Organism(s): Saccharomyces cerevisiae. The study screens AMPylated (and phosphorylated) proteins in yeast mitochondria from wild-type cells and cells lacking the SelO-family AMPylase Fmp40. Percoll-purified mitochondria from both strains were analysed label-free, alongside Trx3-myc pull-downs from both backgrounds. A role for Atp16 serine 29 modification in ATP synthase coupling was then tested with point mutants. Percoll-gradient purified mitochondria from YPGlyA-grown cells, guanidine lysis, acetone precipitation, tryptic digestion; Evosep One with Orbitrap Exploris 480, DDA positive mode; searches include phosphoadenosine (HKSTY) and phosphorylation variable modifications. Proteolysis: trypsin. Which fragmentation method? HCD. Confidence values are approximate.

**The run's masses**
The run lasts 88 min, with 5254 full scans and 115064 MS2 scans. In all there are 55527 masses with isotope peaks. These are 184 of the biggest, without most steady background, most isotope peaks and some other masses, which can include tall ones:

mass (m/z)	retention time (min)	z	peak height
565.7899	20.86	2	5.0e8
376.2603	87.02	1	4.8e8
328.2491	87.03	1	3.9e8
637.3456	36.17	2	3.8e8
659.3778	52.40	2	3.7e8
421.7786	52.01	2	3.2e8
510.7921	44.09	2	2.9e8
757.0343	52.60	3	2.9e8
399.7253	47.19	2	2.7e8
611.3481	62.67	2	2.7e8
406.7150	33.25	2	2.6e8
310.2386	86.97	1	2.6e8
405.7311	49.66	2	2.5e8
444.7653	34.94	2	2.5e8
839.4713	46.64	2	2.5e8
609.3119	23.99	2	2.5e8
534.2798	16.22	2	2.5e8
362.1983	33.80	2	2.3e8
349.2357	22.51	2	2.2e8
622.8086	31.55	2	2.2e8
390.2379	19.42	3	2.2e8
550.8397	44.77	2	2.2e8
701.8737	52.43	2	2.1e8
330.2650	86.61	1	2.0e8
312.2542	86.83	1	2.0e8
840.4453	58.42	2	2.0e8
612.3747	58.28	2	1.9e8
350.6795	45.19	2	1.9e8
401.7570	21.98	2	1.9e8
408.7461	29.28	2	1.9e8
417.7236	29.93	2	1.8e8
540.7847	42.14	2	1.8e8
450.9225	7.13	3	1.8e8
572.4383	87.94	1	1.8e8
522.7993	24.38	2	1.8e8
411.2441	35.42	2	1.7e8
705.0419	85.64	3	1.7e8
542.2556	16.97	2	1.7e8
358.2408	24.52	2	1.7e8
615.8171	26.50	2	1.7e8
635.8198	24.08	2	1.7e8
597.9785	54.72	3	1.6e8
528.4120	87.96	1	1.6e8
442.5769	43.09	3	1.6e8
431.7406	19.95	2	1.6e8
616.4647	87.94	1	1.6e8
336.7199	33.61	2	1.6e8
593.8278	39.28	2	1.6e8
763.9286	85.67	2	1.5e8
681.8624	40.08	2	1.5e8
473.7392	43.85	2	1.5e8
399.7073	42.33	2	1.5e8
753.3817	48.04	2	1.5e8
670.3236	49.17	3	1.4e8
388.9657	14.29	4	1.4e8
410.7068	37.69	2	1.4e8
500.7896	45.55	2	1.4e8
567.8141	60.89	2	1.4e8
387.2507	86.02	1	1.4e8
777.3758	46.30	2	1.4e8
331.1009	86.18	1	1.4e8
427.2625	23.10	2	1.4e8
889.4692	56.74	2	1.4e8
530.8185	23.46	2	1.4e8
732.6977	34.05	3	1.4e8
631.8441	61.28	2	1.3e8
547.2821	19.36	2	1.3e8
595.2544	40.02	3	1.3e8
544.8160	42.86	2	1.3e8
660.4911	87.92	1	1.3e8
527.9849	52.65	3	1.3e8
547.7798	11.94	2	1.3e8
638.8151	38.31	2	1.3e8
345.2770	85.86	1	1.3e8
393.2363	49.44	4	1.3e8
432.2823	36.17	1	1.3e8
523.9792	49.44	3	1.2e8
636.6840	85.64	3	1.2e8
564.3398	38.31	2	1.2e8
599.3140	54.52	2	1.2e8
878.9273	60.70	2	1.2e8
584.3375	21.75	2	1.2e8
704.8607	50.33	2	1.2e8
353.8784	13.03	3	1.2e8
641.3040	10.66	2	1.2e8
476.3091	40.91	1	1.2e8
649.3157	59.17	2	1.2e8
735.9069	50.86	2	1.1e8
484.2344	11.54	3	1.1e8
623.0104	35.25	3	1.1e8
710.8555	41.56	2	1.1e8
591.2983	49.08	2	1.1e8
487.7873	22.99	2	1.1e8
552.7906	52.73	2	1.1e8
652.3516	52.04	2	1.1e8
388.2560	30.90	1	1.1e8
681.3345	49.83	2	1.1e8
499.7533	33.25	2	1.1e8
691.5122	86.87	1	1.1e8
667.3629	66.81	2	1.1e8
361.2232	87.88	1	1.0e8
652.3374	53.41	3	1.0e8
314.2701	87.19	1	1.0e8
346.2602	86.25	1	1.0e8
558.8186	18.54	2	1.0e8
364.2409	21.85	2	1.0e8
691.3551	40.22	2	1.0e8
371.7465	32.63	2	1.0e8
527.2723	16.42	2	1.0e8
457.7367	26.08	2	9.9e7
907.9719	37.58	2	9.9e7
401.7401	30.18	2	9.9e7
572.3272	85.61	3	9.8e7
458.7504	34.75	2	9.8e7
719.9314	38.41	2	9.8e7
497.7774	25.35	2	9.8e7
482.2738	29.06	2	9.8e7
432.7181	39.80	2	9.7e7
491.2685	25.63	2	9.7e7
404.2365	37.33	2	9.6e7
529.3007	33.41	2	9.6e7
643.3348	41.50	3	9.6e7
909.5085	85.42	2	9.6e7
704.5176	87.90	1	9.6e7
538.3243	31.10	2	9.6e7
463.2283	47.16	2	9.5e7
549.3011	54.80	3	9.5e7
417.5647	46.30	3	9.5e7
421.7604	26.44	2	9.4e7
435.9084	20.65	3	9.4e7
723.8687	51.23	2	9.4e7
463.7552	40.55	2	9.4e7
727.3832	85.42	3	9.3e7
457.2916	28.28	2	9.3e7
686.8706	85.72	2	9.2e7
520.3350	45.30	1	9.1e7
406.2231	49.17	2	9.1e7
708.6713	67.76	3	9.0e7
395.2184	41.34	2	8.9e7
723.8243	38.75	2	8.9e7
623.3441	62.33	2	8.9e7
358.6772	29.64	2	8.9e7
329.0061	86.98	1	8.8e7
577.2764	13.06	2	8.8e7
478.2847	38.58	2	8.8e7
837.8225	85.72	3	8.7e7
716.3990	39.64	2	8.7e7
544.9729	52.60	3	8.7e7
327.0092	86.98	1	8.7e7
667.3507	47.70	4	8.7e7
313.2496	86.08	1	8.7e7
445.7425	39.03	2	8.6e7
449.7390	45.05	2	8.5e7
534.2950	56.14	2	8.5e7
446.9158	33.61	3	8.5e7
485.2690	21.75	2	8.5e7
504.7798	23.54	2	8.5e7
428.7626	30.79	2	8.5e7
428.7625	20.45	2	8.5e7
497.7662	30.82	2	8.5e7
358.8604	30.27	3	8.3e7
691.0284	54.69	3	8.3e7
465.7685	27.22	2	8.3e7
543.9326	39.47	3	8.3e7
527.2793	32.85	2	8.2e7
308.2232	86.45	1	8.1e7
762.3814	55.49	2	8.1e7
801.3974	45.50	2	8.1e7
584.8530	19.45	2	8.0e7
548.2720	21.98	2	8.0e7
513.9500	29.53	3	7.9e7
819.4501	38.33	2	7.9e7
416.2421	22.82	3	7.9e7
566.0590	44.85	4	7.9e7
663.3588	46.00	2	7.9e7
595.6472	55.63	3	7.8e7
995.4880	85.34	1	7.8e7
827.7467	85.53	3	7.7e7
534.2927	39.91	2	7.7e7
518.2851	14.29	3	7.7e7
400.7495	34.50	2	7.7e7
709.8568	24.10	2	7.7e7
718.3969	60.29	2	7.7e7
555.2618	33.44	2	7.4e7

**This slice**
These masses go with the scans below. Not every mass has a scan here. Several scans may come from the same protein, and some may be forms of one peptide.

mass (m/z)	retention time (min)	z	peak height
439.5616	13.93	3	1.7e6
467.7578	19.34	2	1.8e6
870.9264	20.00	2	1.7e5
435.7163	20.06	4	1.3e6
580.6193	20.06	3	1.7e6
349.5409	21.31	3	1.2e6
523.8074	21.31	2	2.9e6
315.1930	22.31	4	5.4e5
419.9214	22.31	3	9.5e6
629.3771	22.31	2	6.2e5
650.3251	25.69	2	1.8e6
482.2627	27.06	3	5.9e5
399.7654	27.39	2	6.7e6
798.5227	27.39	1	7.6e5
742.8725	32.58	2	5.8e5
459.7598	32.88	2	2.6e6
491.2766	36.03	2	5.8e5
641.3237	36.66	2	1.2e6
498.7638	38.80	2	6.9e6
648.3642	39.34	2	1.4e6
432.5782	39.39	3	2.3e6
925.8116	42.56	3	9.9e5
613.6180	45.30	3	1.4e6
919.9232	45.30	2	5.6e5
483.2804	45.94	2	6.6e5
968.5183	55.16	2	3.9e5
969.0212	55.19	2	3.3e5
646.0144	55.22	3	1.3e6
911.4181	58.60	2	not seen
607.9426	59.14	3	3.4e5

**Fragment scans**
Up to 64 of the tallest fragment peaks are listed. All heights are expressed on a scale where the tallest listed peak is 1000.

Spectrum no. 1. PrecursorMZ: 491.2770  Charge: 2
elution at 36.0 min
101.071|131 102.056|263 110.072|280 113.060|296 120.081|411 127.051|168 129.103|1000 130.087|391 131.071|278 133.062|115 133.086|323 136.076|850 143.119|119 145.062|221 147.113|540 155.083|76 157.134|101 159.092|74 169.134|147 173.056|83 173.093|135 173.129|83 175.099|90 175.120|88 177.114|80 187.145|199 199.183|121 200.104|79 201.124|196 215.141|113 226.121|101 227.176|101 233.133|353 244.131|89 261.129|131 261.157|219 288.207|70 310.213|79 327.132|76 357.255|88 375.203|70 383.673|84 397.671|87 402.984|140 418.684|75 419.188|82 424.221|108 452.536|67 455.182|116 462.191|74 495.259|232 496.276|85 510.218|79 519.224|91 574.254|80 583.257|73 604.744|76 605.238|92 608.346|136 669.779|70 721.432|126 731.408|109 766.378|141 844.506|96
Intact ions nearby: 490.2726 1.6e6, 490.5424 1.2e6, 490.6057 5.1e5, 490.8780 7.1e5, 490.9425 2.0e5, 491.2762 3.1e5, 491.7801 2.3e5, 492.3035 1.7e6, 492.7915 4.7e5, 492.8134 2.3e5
Match: M[Oxidation]LLIAYNK, probability 0.99
Ions assigned:
m/z 129.10: y1-H2O
m/z 130.09: y1-NH3
m/z 136.08: immonium Y
m/z 147.11: y1
m/z 233.13: a2
m/z 244.13: y2-NH3
m/z 261.13: b2
m/z 261.16: y2
m/z 310.21: b3-CH4SO
m/z 424.22: y3
m/z 495.26: y4
m/z 608.35: y5
m/z 721.43: y6

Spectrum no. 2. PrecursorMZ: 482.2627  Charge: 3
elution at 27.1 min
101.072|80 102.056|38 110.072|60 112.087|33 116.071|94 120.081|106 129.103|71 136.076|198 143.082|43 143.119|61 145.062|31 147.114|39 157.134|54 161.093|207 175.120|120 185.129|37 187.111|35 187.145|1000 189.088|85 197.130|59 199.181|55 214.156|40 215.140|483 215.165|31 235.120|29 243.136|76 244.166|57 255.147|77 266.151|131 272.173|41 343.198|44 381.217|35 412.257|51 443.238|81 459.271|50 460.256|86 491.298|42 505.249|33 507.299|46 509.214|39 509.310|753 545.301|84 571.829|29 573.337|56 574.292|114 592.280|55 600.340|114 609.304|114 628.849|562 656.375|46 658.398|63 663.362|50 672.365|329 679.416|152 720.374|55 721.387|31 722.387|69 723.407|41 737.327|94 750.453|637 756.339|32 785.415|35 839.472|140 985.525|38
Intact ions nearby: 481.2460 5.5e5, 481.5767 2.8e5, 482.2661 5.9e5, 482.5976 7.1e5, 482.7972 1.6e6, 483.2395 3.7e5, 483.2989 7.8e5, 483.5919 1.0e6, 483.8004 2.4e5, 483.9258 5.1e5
Match: TSGGFRPLSVGNPR, probability 0.99
Ions assigned:
m/z 112.09: immonium R-NH3
m/z 120.08: immonium F
m/z 161.09: a2
m/z 175.12: y1
m/z 189.09: b2
m/z 255.15: y2-NH3
m/z 272.17: y2
m/z 443.24: y4
m/z 571.83: y10++
m/z 600.34: y11++
m/z 628.85: y12++
m/z 663.36: y13-H2O++
m/z 672.37: y13++
m/z 839.47: y8

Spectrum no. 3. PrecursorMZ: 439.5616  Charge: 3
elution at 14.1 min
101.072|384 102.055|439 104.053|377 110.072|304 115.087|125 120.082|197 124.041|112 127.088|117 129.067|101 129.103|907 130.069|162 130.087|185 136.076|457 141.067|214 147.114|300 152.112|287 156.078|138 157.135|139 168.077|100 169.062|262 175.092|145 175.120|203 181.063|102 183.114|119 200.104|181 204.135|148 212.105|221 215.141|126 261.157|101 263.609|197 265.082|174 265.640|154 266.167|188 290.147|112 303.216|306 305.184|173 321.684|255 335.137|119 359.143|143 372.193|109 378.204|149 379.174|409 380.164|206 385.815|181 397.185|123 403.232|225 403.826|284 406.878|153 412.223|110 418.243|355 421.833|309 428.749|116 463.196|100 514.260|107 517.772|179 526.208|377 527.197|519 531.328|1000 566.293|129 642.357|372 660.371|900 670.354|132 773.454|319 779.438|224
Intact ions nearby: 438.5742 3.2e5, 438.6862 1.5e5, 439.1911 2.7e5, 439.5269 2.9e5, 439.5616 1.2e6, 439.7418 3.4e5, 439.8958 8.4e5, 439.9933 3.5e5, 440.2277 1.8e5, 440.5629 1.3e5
Match: QGPNM[Oxidation]LEIDRK, probability 0.99
Ions assigned:
m/z 101.07: a1
m/z 102.06: immonium E
m/z 104.05: immonium M
m/z 129.10: y1-H2O
m/z 130.09: y1-NH3
m/z 147.11: y1
m/z 152.11: y2++
m/z 168.08: b2-H2O
m/z 169.06: b2-NH3
m/z 212.11: internal-PN
m/z 266.17: y4++
m/z 303.22: y2
m/z 321.68: y5-H2O++
m/z 359.14: internal-PNM[Oxidation]
m/z 379.17: b4-H2O
m/z 380.16: b4-NH3
m/z 397.19: b4
m/z 418.24: y3
m/z 517.77: y8++
m/z 526.21: b5-H2O
m/z 527.20: b5-NH3
m/z 531.33: y4
m/z 566.29: y9++
m/z 642.36: y5-H2O
m/z 660.37: y5
m/z 773.45: y6

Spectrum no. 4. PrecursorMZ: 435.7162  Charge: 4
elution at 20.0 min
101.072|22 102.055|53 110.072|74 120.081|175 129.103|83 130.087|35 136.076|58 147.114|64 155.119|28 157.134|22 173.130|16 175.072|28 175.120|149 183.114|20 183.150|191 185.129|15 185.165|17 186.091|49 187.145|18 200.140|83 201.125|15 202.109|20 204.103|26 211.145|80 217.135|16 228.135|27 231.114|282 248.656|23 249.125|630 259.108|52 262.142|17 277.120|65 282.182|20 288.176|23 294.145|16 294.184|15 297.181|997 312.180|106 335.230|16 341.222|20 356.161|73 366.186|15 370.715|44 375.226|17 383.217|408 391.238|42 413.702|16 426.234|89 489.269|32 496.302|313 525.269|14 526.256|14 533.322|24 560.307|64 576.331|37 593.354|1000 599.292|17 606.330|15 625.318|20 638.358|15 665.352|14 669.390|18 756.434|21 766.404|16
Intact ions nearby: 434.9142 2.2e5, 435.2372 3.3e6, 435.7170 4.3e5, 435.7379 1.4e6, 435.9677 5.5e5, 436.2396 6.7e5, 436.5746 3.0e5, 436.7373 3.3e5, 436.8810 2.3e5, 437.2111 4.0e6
Match: NLIDSSDTQTHHPFK, probability 0.90
Ions assigned:
m/z 101.07: immonium Q
m/z 110.07: immonium H
m/z 120.08: immonium F
m/z 129.10: y1-H2O
m/z 130.09: y1-NH3
m/z 147.11: y1
m/z 200.14: a2
m/z 228.14: b2
m/z 294.18: y2
m/z 341.22: b3
m/z 391.24: y3
m/z 525.27: b5-H2O
m/z 526.26: b5-NH3
m/z 599.29: y10++
m/z 665.35: y5
m/z 766.40: y6

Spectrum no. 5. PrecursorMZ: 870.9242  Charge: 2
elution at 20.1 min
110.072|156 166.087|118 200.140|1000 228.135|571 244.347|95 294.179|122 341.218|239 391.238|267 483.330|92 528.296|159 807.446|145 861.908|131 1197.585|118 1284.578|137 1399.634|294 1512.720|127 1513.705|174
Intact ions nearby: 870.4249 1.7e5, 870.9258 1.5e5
Match: NLIDSSDTQTHHPFK with an M+1 precursor, probability 0.99
Ions assigned:
m/z 110.07: immonium H
m/z 200.14: a2
m/z 228.14: b2
m/z 294.18: y2
m/z 341.22: b3
m/z 391.24: y3
m/z 528.30: y4
m/z 861.91: prec-NH3++
m/z 1197.59: y10
m/z 1284.58: y11
m/z 1399.63: y12
m/z 1512.72: y13

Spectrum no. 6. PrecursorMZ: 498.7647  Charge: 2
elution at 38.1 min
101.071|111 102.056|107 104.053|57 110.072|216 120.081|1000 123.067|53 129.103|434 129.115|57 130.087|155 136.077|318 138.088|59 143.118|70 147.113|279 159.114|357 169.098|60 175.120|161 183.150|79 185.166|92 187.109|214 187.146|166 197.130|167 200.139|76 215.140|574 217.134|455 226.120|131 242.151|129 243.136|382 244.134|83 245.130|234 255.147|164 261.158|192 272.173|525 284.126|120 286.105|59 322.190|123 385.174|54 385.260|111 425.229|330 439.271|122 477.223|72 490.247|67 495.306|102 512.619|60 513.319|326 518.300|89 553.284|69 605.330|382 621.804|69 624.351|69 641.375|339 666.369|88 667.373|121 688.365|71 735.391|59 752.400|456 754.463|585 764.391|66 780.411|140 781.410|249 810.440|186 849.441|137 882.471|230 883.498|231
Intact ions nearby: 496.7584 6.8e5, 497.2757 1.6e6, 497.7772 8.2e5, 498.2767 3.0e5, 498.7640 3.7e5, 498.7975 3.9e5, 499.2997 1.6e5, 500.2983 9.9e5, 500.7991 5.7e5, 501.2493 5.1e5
Match: FPFSTGVNK, probability 0.99
Ions assigned:
m/z 120.08: immonium F
m/z 129.10: y1-H2O
m/z 130.09: y1-NH3
m/z 147.11: y1
m/z 217.13: a2
m/z 244.13: y2-NH3
m/z 245.13: b2
m/z 261.16: y2
m/z 425.23: y8++
m/z 490.25: prec-NH3++
m/z 518.30: y5
m/z 605.33: y6
m/z 752.40: y7

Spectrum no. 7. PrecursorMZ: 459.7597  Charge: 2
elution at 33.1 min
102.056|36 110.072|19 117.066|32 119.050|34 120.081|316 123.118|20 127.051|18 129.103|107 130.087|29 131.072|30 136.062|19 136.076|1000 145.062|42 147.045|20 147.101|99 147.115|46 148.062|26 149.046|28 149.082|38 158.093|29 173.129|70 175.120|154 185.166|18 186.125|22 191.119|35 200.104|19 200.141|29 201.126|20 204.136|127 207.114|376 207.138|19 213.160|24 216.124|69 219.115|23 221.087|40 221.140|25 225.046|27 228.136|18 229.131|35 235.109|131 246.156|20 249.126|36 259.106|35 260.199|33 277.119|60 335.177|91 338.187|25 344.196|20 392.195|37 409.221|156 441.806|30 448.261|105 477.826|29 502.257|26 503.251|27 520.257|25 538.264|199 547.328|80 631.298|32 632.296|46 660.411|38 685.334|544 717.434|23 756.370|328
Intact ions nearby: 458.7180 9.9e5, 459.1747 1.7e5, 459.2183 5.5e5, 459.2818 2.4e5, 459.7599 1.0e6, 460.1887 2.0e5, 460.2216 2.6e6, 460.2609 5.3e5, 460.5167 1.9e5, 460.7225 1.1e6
Match: GSNLVLMGK, probability 0.90
Ions assigned:
m/z 117.07: a2
m/z 127.05: b2-H2O
m/z 129.10: y1-H2O
m/z 130.09: y1-NH3
m/z 145.06: b2
m/z 147.12: y1
m/z 186.13: y2-H2O
m/z 204.14: y2
m/z 216.12: y4-NH3++
m/z 259.11: b3
m/z 335.18: y3
m/z 448.26: y4
m/z 547.33: y5
m/z 660.41: y6

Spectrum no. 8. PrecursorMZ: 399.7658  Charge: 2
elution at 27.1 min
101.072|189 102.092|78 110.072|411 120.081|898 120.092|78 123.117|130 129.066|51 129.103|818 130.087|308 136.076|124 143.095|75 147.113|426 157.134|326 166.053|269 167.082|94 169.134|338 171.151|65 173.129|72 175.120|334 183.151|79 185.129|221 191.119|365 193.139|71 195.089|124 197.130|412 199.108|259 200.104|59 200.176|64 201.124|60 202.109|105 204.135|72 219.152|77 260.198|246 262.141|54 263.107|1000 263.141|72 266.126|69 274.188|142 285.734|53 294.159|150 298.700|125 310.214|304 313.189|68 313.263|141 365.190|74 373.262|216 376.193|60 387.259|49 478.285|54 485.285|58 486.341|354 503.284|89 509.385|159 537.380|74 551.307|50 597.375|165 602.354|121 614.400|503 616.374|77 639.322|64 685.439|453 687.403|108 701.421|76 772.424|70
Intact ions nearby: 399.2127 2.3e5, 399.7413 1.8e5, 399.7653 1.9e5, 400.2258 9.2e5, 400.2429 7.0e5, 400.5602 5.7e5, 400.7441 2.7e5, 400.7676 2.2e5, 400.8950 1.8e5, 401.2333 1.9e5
Match: LAQLVVR, probability 0.99
Ions assigned:
m/z 101.07: immonium Q
m/z 157.13: a2
m/z 175.12: y1
m/z 185.13: b2
m/z 274.19: y2
m/z 313.19: b3
m/z 486.34: y4
m/z 597.38: y5-NH3
m/z 614.40: y5
m/z 685.44: y6

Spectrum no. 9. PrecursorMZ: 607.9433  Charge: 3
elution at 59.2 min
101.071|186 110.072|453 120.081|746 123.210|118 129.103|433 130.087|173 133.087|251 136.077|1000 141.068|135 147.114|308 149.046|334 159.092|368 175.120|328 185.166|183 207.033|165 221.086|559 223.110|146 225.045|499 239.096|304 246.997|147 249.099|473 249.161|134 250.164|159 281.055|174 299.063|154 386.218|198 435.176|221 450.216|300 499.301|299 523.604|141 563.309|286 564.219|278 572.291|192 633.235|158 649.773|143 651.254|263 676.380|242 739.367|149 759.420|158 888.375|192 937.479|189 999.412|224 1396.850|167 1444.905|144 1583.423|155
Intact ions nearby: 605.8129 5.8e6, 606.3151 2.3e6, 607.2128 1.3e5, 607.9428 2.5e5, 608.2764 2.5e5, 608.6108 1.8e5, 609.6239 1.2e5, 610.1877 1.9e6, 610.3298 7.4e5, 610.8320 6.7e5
Match: [Gln->pyro-Glu]-QHWESYGQM[Oxidation]LLM[Oxidation]QR, probability 0.99
Ions assigned:
m/z 101.07: immonium Q
m/z 110.07: immonium H
m/z 136.08: immonium Y
m/z 159.09: immonium W
m/z 175.12: y1
m/z 249.10: b2
m/z 386.22: y3-CH4SO
m/z 435.18: b3
m/z 450.22: y3
m/z 499.30: y4-CH4SO
m/z 564.22: b4
m/z 633.24: b5-H2O
m/z 651.25: b5
m/z 676.38: y5
m/z 759.42: y6-CH4SO
m/z 999.41: b8

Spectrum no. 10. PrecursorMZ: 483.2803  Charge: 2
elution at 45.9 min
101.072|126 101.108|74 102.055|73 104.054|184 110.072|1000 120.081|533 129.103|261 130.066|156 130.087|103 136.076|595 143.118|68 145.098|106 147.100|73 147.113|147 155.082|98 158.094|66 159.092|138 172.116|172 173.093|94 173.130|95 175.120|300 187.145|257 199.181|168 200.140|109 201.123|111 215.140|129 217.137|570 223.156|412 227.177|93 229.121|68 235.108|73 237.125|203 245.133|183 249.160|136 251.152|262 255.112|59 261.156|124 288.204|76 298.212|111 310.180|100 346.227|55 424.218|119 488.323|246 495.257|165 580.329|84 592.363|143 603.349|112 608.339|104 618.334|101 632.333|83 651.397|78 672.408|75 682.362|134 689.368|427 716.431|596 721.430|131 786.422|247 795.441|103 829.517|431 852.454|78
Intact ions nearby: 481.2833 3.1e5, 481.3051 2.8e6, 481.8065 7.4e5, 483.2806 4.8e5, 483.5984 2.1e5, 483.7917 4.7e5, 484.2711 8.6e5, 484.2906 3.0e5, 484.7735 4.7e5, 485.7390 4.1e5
Relative to scan 1, this peptide measures about 15.99 Da lighter. The peaks in common include that scan's y1, y2, y3, y4, y5 and y6. Moved by the same mass: that scan's b2 to 245.13.
Match: MLLIAYNK, probability 0.99
Ions assigned:
m/z 101.11: immonium K
m/z 104.05: immonium M
m/z 129.10: y1-H2O
m/z 130.09: y1-NH3
m/z 136.08: immonium Y
m/z 147.11: y1
m/z 217.14: a2
m/z 245.13: b2
m/z 261.16: y2
m/z 298.21: internal-LIA
m/z 424.22: y3
m/z 495.26: y4
m/z 608.34: y5
m/z 721.43: y6

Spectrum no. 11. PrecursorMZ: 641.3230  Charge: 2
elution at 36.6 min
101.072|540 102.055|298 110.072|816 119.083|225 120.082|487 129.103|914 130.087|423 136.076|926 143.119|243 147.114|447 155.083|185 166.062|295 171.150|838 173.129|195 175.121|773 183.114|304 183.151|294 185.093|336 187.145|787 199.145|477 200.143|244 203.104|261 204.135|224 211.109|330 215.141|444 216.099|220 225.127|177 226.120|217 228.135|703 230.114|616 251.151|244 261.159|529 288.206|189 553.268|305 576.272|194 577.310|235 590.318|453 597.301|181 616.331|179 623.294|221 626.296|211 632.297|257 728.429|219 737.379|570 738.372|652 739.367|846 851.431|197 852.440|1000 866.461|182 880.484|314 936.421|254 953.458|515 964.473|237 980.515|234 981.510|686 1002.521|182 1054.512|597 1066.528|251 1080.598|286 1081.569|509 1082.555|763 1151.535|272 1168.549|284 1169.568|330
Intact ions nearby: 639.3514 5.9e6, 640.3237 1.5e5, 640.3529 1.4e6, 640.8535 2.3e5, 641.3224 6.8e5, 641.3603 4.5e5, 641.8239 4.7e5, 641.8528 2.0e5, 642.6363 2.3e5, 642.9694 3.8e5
Match: INTTDFSELNK, probability 0.99
Ions assigned:
m/z 102.06: immonium E
m/z 120.08: immonium F
m/z 129.10: y1-H2O
m/z 130.09: y1-NH3
m/z 147.11: y1
m/z 200.14: a2
m/z 211.11: b2-NH3
m/z 228.14: b2
m/z 261.16: y2
m/z 576.27: y10-NH3++
m/z 590.32: y5
m/z 737.38: y6
m/z 936.42: y8-NH3
m/z 953.46: y8
m/z 1054.51: y9
m/z 1151.54: y10-NH3
m/z 1168.55: y10

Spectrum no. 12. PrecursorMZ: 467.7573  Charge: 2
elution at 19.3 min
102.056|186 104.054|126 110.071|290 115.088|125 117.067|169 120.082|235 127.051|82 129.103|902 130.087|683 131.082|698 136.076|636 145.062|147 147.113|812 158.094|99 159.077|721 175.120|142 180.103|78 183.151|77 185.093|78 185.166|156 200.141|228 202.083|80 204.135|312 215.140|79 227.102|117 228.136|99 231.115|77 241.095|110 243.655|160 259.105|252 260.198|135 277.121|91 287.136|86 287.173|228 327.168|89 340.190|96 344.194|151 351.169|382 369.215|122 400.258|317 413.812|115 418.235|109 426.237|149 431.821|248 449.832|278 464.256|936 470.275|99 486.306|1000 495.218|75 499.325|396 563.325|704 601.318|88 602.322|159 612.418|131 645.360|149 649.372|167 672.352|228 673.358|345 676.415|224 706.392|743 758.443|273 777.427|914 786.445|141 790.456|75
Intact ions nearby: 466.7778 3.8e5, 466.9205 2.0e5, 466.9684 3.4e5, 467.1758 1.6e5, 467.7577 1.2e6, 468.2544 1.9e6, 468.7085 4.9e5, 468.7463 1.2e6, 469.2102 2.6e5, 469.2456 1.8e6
Relative to scan 7, the neutral mass is about 16.00 Da heavier. The peaks in common include scan 7's b2, b3, y1 and y2. Moved by the same mass: scan 7's y3 to 351.17, y4 to 464.26, y5 to 563.33, y6 to 676.42.
Match: GSNLVLM[Oxidation]GK, probability 0.99
Ions assigned:
m/z 104.05: immonium M
m/z 117.07: a2
m/z 127.05: b2-H2O
m/z 129.10: y1-H2O
m/z 130.09: y1-NH3
m/z 145.06: b2
m/z 147.11: y1
m/z 204.14: y2
m/z 241.10: b3-H2O
m/z 259.11: b3
m/z 287.17: y3-CH4SO
m/z 351.17: y3
m/z 400.26: y4-CH4SO
m/z 464.26: y4
m/z 499.33: y5-CH4SO
m/z 563.33: y5
m/z 676.42: y6
m/z 790.46: y7
Apparently also in the isolation window: SAAGYPLTR (2+), giving b2 159.08, y1 175.12, b4 287.14, y4 486.31, y5 649.37, y6 706.39, y7 777.43

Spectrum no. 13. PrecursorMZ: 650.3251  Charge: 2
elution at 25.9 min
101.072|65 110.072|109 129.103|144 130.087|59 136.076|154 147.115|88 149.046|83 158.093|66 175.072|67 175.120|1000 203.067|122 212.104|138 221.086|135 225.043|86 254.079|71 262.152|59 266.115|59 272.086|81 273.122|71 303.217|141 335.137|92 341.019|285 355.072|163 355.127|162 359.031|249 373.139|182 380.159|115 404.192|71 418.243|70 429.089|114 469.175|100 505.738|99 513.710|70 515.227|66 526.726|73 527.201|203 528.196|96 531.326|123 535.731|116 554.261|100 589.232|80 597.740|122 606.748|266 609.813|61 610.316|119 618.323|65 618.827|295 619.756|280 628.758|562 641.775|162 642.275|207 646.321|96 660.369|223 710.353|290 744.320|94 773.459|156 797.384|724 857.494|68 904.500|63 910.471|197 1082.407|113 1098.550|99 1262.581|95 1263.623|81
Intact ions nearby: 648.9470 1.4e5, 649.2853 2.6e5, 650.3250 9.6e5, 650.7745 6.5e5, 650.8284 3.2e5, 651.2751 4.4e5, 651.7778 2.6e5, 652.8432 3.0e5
Against scan 3, this peptide measures about 17.03 Da lighter. Recurring here: scan 3's y1, y2, y3, y4, y5 and y6. Shifted by that mass: that scan's b4 to 380.16.
Match: [Gln->pyro-Glu]-QGPNM[Oxidation]LEIDRK, probability 0.90
Ions assigned:
m/z 101.07: immonium Q
m/z 129.10: y1-H2O
m/z 130.09: y1-NH3
m/z 147.12: y1
m/z 266.12: b3
m/z 303.22: y2
m/z 380.16: b4
m/z 418.24: y3
m/z 527.20: b5
m/z 531.33: y4
m/z 618.32: prec-CH4SO++
m/z 660.37: y5
m/z 773.46: y6

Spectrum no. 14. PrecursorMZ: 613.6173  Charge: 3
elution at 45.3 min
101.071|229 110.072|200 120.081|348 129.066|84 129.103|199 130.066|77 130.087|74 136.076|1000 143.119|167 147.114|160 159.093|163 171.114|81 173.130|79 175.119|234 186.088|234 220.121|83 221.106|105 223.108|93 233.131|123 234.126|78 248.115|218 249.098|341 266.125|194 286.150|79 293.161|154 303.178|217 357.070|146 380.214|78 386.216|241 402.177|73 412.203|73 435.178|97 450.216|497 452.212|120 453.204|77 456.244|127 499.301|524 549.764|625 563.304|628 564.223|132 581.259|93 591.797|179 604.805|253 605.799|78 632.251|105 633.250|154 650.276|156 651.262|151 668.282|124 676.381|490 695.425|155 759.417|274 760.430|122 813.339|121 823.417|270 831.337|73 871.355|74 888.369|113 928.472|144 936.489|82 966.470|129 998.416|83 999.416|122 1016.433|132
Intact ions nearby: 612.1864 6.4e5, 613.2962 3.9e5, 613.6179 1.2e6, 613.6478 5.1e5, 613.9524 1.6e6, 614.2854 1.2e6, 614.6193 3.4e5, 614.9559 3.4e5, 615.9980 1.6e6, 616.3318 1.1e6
Against scan 9, this peptide measures about 17.02 Da heavier. The peaks in common include that scan's y1, y3 and y5. Shifted by that mass: scan 9's b2 to 266.13, b5 to 668.28, b8 to 1016.43.
Match: QHWESYGQM[Oxidation]LLM[Oxidation]QR, probability 0.99
Ions assigned:
m/z 101.07: a1
m/z 110.07: immonium H
m/z 136.08: immonium Y
m/z 159.09: immonium W
m/z 175.12: y1
m/z 186.09: internal-GQ
m/z 248.12: b2-H2O
m/z 249.10: b2-NH3
m/z 266.13: b2
m/z 286.15: y2-NH3
m/z 303.18: y2
m/z 386.22: y3-CH4SO
m/z 435.18: b3-NH3
m/z 450.22: y3
m/z 452.21: b3
m/z 499.30: y4-CH4SO
m/z 563.30: y4
m/z 564.22: b4-NH3
m/z 650.28: b5-H2O
m/z 651.26: b5-NH3
m/z 668.28: b5
m/z 676.38: y5
m/z 759.42: y6-CH4SO
m/z 813.34: b6-H2O
m/z 823.42: y6
m/z 831.34: b6
m/z 888.37: b7
m/z 998.42: b8-H2O
m/z 1016.43: b8

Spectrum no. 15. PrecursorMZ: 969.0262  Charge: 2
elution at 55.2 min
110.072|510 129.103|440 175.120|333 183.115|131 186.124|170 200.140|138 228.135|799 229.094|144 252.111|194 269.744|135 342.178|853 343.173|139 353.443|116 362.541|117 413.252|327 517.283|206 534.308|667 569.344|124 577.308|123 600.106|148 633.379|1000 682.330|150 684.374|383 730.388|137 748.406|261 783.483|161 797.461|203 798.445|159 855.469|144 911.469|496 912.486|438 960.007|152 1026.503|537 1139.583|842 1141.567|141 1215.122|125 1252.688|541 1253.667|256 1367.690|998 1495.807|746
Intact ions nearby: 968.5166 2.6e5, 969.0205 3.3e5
Match: LNNVKDIIDYDVPVYR with an M+1 precursor, probability 0.90
Ions assigned:
m/z 175.12: y1
m/z 200.14: a2
m/z 228.14: b2
m/z 229.09: internal-NN
m/z 342.18: b3
m/z 517.28: y4-NH3
m/z 534.31: y4
m/z 569.34: b5
m/z 633.38: y5
m/z 684.37: b6
m/z 730.39: y6-H2O
m/z 748.41: y6
m/z 797.46: b7
m/z 911.47: y7
m/z 960.01: prec-NH3++
m/z 1026.50: y8
m/z 1139.58: y9
m/z 1252.69: y10
m/z 1367.69: y11
m/z 1495.81: y12

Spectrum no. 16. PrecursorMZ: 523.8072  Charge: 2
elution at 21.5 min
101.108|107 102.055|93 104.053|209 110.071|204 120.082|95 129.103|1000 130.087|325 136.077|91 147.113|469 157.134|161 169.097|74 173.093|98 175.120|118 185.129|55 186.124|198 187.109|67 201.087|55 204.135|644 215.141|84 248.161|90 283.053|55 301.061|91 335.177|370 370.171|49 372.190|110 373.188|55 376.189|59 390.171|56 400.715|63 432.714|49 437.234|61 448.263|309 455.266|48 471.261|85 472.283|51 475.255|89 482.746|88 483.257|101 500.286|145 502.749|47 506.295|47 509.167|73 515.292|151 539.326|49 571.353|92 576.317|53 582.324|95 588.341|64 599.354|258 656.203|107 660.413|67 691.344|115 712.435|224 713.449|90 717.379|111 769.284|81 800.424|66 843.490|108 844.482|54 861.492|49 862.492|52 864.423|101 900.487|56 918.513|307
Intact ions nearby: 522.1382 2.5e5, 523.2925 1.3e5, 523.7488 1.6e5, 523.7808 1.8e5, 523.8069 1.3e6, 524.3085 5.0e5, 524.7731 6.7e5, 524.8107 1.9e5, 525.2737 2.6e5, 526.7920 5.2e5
Relative to scan 7, this peptide measures about 128.09 Da heavier. Shared peaks include that scan's y1, y2, y3, y4 and y6.
Match: KGSNLVLMGK, probability 0.99
Ions assigned:
m/z 101.11: a1
m/z 104.05: immonium M
m/z 129.10: y1-H2O
m/z 130.09: y1-NH3
m/z 147.11: y1
m/z 169.10: b2-NH3
m/z 186.12: b2
m/z 187.11: y2-NH3
m/z 204.14: y2
m/z 335.18: y3
m/z 370.17: b4-NH3
m/z 372.19: internal-GSNL
m/z 448.26: y4
m/z 483.26: b5-NH3
m/z 500.29: b5
m/z 515.29: prec-NH3++
m/z 582.32: b6-NH3
m/z 599.35: b6
m/z 660.41: y6
m/z 712.44: b7
m/z 843.49: b8
m/z 861.49: y8
m/z 862.49: y8 iso1
m/z 900.49: b9
m/z 918.51: y9
Apparently also in the isolation window: ALM[Oxidation]EIVNDK (2+), giving b2 185.13, y4 475.26, y5 588.34, y6 717.38, y7 864.42

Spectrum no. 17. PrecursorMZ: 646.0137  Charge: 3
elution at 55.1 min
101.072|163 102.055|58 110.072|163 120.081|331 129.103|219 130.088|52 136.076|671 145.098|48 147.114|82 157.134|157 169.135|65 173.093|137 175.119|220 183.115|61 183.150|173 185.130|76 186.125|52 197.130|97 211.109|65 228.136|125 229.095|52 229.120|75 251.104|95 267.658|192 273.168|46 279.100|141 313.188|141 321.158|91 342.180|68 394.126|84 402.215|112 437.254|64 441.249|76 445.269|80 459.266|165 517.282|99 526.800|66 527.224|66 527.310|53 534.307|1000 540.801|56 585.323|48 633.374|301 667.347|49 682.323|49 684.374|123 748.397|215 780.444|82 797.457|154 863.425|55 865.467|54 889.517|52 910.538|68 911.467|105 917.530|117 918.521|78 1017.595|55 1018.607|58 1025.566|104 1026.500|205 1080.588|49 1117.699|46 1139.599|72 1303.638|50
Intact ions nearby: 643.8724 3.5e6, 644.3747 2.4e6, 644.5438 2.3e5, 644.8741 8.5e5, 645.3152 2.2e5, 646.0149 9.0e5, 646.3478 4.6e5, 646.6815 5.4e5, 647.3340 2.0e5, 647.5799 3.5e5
Match: LNNVKDIIDYDVPVYR, probability 0.99
Ions assigned:
m/z 136.08: immonium Y
m/z 169.14: internal-VP-CO
m/z 175.12: y1
m/z 197.13: internal-VP
m/z 211.11: b2-NH3
m/z 228.14: b2
m/z 229.10: internal-NN
m/z 229.12: internal-DI
m/z 251.10: internal-DY-CO
m/z 267.66: y4++
m/z 279.10: internal-DY
m/z 321.16: y2-NH3
m/z 342.18: b3
m/z 394.13: internal-DYD
m/z 437.25: y3
m/z 441.25: b4
m/z 459.27: internal-VPVY
m/z 517.28: y4-NH3
m/z 534.31: y4
m/z 633.37: y5
m/z 667.35: b6-NH3
m/z 684.37: b6
m/z 748.40: y6
m/z 797.46: b7
m/z 910.54: b8
m/z 911.47: y7
m/z 1025.57: b9
m/z 1026.50: y8

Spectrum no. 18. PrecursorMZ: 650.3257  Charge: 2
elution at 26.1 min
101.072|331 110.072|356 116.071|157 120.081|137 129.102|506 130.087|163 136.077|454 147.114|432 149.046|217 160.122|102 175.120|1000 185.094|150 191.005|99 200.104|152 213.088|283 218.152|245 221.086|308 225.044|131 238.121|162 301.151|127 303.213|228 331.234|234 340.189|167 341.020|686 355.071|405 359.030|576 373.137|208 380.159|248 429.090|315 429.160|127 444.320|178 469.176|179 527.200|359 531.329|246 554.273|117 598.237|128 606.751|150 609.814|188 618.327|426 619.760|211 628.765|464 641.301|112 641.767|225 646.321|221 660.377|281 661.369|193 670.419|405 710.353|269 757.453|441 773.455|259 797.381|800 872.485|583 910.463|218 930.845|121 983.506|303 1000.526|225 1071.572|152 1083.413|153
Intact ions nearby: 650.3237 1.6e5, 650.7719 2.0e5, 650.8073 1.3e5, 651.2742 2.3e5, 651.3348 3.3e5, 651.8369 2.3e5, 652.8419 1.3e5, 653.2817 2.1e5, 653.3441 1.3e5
The same precursor as scan 13 and at about the same time. Recurring here: scan 13's b4, b5, y1, y2, y4, y5 and y6.
Match: [Gln->pyro-Glu]-QGPNM[Oxidation]LEIDRK, probability 0.90
Ions assigned:
m/z 101.07: immonium Q
m/z 129.10: y1-H2O
m/z 130.09: y1-NH3
m/z 147.11: y1
m/z 238.12: a3
m/z 303.21: y2
m/z 380.16: b4
m/z 527.20: b5
m/z 531.33: y4
m/z 618.33: prec-CH4SO++
m/z 660.38: y5
m/z 773.46: y6

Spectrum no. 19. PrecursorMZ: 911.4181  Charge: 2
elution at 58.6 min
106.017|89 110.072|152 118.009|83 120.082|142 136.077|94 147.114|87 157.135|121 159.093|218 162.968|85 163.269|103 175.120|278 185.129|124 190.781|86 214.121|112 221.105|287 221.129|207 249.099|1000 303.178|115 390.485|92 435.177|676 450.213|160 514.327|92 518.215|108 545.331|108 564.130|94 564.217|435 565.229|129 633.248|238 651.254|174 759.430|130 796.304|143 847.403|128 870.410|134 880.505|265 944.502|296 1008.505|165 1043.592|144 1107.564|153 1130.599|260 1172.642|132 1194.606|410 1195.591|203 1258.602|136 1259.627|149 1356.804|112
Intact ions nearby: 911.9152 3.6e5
Same neutral mass as scan 9, at another charge. Shared peaks include scan 9's b2, b3, b4, b5, y1 and y3.
Match: [Gln->pyro-Glu]-QHWESYGQM[Oxidation]LLM[Oxidation]QR, probability 0.90
Ions assigned:
m/z 110.07: immonium H
m/z 136.08: immonium Y
m/z 159.09: immonium W
m/z 175.12: y1
m/z 221.11: a2
m/z 249.10: b2
m/z 303.18: y2
m/z 435.18: b3
m/z 450.21: y3
m/z 564.22: b4
m/z 633.25: b5-H2O
m/z 651.25: b5
m/z 796.30: b6-H2O
m/z 944.50: y8-CH4SO
m/z 1008.51: y8
m/z 1107.56: y9-CH4SO
m/z 1258.60: y10

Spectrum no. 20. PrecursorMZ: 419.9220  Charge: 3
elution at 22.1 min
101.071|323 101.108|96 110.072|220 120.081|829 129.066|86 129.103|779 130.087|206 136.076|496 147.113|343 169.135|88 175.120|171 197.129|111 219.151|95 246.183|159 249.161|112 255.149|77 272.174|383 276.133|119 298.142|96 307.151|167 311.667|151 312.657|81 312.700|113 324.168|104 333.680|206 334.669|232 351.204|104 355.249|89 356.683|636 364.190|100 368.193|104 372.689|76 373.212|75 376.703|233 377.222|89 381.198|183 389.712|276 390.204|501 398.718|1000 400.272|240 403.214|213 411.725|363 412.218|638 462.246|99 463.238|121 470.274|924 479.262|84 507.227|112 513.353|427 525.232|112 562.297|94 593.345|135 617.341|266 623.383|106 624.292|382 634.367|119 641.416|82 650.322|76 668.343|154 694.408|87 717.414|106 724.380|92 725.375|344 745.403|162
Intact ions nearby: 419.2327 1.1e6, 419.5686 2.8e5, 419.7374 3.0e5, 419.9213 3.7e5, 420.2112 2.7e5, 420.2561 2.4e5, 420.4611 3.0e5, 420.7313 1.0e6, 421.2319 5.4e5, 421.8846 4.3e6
Match: RVVDFQIKPR, probability 0.99
Ions assigned:
m/z 101.07: immonium Q
m/z 101.11: immonium K
m/z 120.08: immonium F
m/z 175.12: y1
m/z 255.15: y2-NH3
m/z 272.17: y2
m/z 312.70: y5-NH3++
m/z 355.25: b3
m/z 373.21: b6++
m/z 400.27: y3
m/z 470.27: b4
m/z 513.35: y4
m/z 617.34: b5
m/z 641.42: y5
m/z 717.41: a6
m/z 745.40: b6

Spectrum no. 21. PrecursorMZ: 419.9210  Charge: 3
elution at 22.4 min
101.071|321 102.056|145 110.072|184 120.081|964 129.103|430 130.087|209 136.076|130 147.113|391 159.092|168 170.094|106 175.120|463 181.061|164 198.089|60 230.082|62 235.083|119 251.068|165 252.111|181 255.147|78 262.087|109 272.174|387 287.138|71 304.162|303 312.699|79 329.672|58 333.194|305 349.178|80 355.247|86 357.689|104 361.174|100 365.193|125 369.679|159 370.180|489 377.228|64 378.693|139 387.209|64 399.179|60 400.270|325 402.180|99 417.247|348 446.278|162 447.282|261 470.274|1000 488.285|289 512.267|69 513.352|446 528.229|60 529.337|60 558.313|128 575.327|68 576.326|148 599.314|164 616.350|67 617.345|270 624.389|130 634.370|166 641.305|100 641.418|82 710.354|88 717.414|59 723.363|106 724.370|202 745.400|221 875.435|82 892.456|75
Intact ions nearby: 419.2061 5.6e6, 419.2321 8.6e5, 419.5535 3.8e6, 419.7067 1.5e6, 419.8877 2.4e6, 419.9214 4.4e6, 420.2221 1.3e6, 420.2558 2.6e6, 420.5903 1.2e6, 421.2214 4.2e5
The same precursor as scan 20 and at about the same time. The peaks in common include scan 20's b4, b5, b6, y1, y2, y3, y4 and y5.
Match: RVVDFQIKPR, probability 0.99
Ions assigned:
m/z 101.07: immonium Q
m/z 120.08: immonium F
m/z 175.12: y1
m/z 255.15: y2-NH3
m/z 272.17: y2
m/z 312.70: y5-NH3++
m/z 355.25: b3
m/z 400.27: y3
m/z 470.27: b4
m/z 513.35: y4
m/z 617.35: b5
m/z 624.39: y5-NH3
m/z 641.42: y5
m/z 717.41: a6
m/z 745.40: b6

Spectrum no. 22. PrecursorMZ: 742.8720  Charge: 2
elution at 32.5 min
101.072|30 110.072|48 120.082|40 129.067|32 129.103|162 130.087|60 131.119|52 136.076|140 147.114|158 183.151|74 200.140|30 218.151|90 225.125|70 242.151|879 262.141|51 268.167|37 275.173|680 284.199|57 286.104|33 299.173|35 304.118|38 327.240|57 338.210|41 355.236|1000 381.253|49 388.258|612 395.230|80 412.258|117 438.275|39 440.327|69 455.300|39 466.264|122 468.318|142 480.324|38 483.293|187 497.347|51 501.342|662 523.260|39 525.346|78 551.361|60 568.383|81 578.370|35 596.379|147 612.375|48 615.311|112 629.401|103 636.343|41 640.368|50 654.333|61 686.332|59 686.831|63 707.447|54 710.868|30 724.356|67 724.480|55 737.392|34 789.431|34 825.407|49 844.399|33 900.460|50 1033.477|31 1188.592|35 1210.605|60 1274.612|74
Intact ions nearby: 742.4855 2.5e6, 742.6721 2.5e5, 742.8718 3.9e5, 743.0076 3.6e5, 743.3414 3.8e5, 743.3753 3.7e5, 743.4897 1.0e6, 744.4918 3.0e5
Match: LPSGTEYTLTGM[Oxidation]AK, probability 0.90
Ions assigned:
m/z 129.10: y1-H2O
m/z 130.09: y1-NH3
m/z 136.08: immonium Y
m/z 147.11: y1
m/z 183.15: a2
m/z 200.14: y2-H2O
m/z 218.15: y2
m/z 523.26: y5
m/z 636.34: y6
m/z 654.33: y13-CH4SO++
m/z 686.33: y13++
m/z 686.83: y13++ iso1
m/z 737.39: y7
m/z 900.46: y8
m/z 1210.61: y12-CH4SO
m/z 1274.61: y12

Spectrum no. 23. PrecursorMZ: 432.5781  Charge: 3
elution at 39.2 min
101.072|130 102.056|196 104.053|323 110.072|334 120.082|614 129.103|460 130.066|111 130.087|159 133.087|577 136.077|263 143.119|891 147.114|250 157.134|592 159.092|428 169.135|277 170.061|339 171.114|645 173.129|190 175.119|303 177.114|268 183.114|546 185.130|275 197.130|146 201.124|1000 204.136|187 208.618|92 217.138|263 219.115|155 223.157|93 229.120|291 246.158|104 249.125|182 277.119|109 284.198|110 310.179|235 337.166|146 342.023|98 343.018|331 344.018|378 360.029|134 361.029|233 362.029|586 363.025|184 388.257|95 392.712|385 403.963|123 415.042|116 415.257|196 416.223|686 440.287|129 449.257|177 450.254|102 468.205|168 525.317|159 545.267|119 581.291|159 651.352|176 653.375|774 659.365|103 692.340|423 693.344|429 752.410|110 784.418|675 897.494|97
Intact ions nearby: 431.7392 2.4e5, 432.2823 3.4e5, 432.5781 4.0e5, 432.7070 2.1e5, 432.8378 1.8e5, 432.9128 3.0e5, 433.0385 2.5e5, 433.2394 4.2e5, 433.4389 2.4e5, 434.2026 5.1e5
Match: EVVALMGAHALGK, probability 0.99
Ions assigned:
m/z 102.06: a1
m/z 104.05: immonium M
m/z 110.07: immonium H
m/z 129.10: y1-H2O
m/z 130.09: y1-NH3
m/z 147.11: y1
m/z 201.12: a2
m/z 204.14: y2
m/z 229.12: b2
m/z 284.20: internal-VAL
m/z 310.18: b3-H2O
m/z 337.17: internal-GAHA
m/z 388.26: y4
m/z 392.71: y8++
m/z 449.26: y9++
m/z 525.32: y5
m/z 653.38: y7
m/z 784.42: y8

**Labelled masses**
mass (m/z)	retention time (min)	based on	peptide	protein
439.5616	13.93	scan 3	QGPNM[Oxidation]LEIDRK	MRPL35
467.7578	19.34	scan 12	GSNLVLM[Oxidation]GK	CIR1
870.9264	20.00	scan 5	NLIDSSDTQTHHPFK with an M+1 precursor	MRS3
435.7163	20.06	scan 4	NLIDSSDTQTHHPFK	MRS3
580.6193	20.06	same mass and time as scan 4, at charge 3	NLIDSSDTQTHHPFK	MRS3
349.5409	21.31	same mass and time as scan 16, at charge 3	KGSNLVLMGK	CIR1
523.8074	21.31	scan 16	KGSNLVLMGK	CIR1
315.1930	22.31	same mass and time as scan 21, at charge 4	RVVDFQIKPR	CIR1
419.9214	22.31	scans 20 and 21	RVVDFQIKPR	CIR1
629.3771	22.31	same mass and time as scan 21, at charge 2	RVVDFQIKPR	CIR1
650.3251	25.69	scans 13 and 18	[Gln->pyro-Glu]-QGPNM[Oxidation]LEIDRK	MRPL35
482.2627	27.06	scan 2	TSGGFRPLSVGNPR	AI2
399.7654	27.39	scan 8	LAQLVVR	ARG7
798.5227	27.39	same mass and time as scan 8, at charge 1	LAQLVVR	ARG7
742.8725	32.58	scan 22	LPSGTEYTLTGM[Oxidation]AK	ARG7
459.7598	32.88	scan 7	GSNLVLMGK	CIR1
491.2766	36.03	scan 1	M[Oxidation]LLIAYNK	AI2
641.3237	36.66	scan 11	INTTDFSELNK	AI2
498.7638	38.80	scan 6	FPFSTGVNK	MRPL35
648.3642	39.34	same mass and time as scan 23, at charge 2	EVVALMGAHALGK	CCP1
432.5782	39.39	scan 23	EVVALMGAHALGK	CCP1
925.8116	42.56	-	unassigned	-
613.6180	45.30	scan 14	QHWESYGQM[Oxidation]LLM[Oxidation]QR	MRPL35
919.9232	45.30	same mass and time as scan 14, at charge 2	QHWESYGQM[Oxidation]LLM[Oxidation]QR	MRPL35
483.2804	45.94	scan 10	MLLIAYNK	AI2
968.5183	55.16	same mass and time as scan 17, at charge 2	LNNVKDIIDYDVPVYR	MRPL35
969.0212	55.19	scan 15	LNNVKDIIDYDVPVYR with an M+1 precursor	MRPL35
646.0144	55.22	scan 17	LNNVKDIIDYDVPVYR	MRPL35
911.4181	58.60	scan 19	[Gln->pyro-Glu]-QHWESYGQM[Oxidation]LLM[Oxidation]QR	MRPL35
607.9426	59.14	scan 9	[Gln->pyro-Glu]-QHWESYGQM[Oxidation]LLM[Oxidation]QR	MRPL35

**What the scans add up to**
- Scans 1, 2, 10 and 11: 3 peptides of Putative COX1/OXI3 intron 2 protein (AI2, P03876). These scans cover residues 259-269, 294-301 and 351-364 of its 854 residues.
- Scans 3, 6, 9, 13, 14, 15, 17, 18 and 19: 4 peptides of Large ribosomal subunit protein mL38 (MRPL35, Q06678). These scans cover residues 125-140, 145-158, 182-190 and 303-313 of its 367 residues.
- Scans 7, 12, 16, 20 and 21: 3 peptides of Probable electron transfer flavoprotein subunit beta (CIR1, P42940). These scans cover residues 15-24 and 118-127 of its 261 residues.
- Scans 8 and 22: 2 peptides of Arginine biosynthesis bifunctional protein ArgJ, mitochondrial (ARG7, Q04728). These scans cover residues 191-204 and 292-298 of its 441 residues.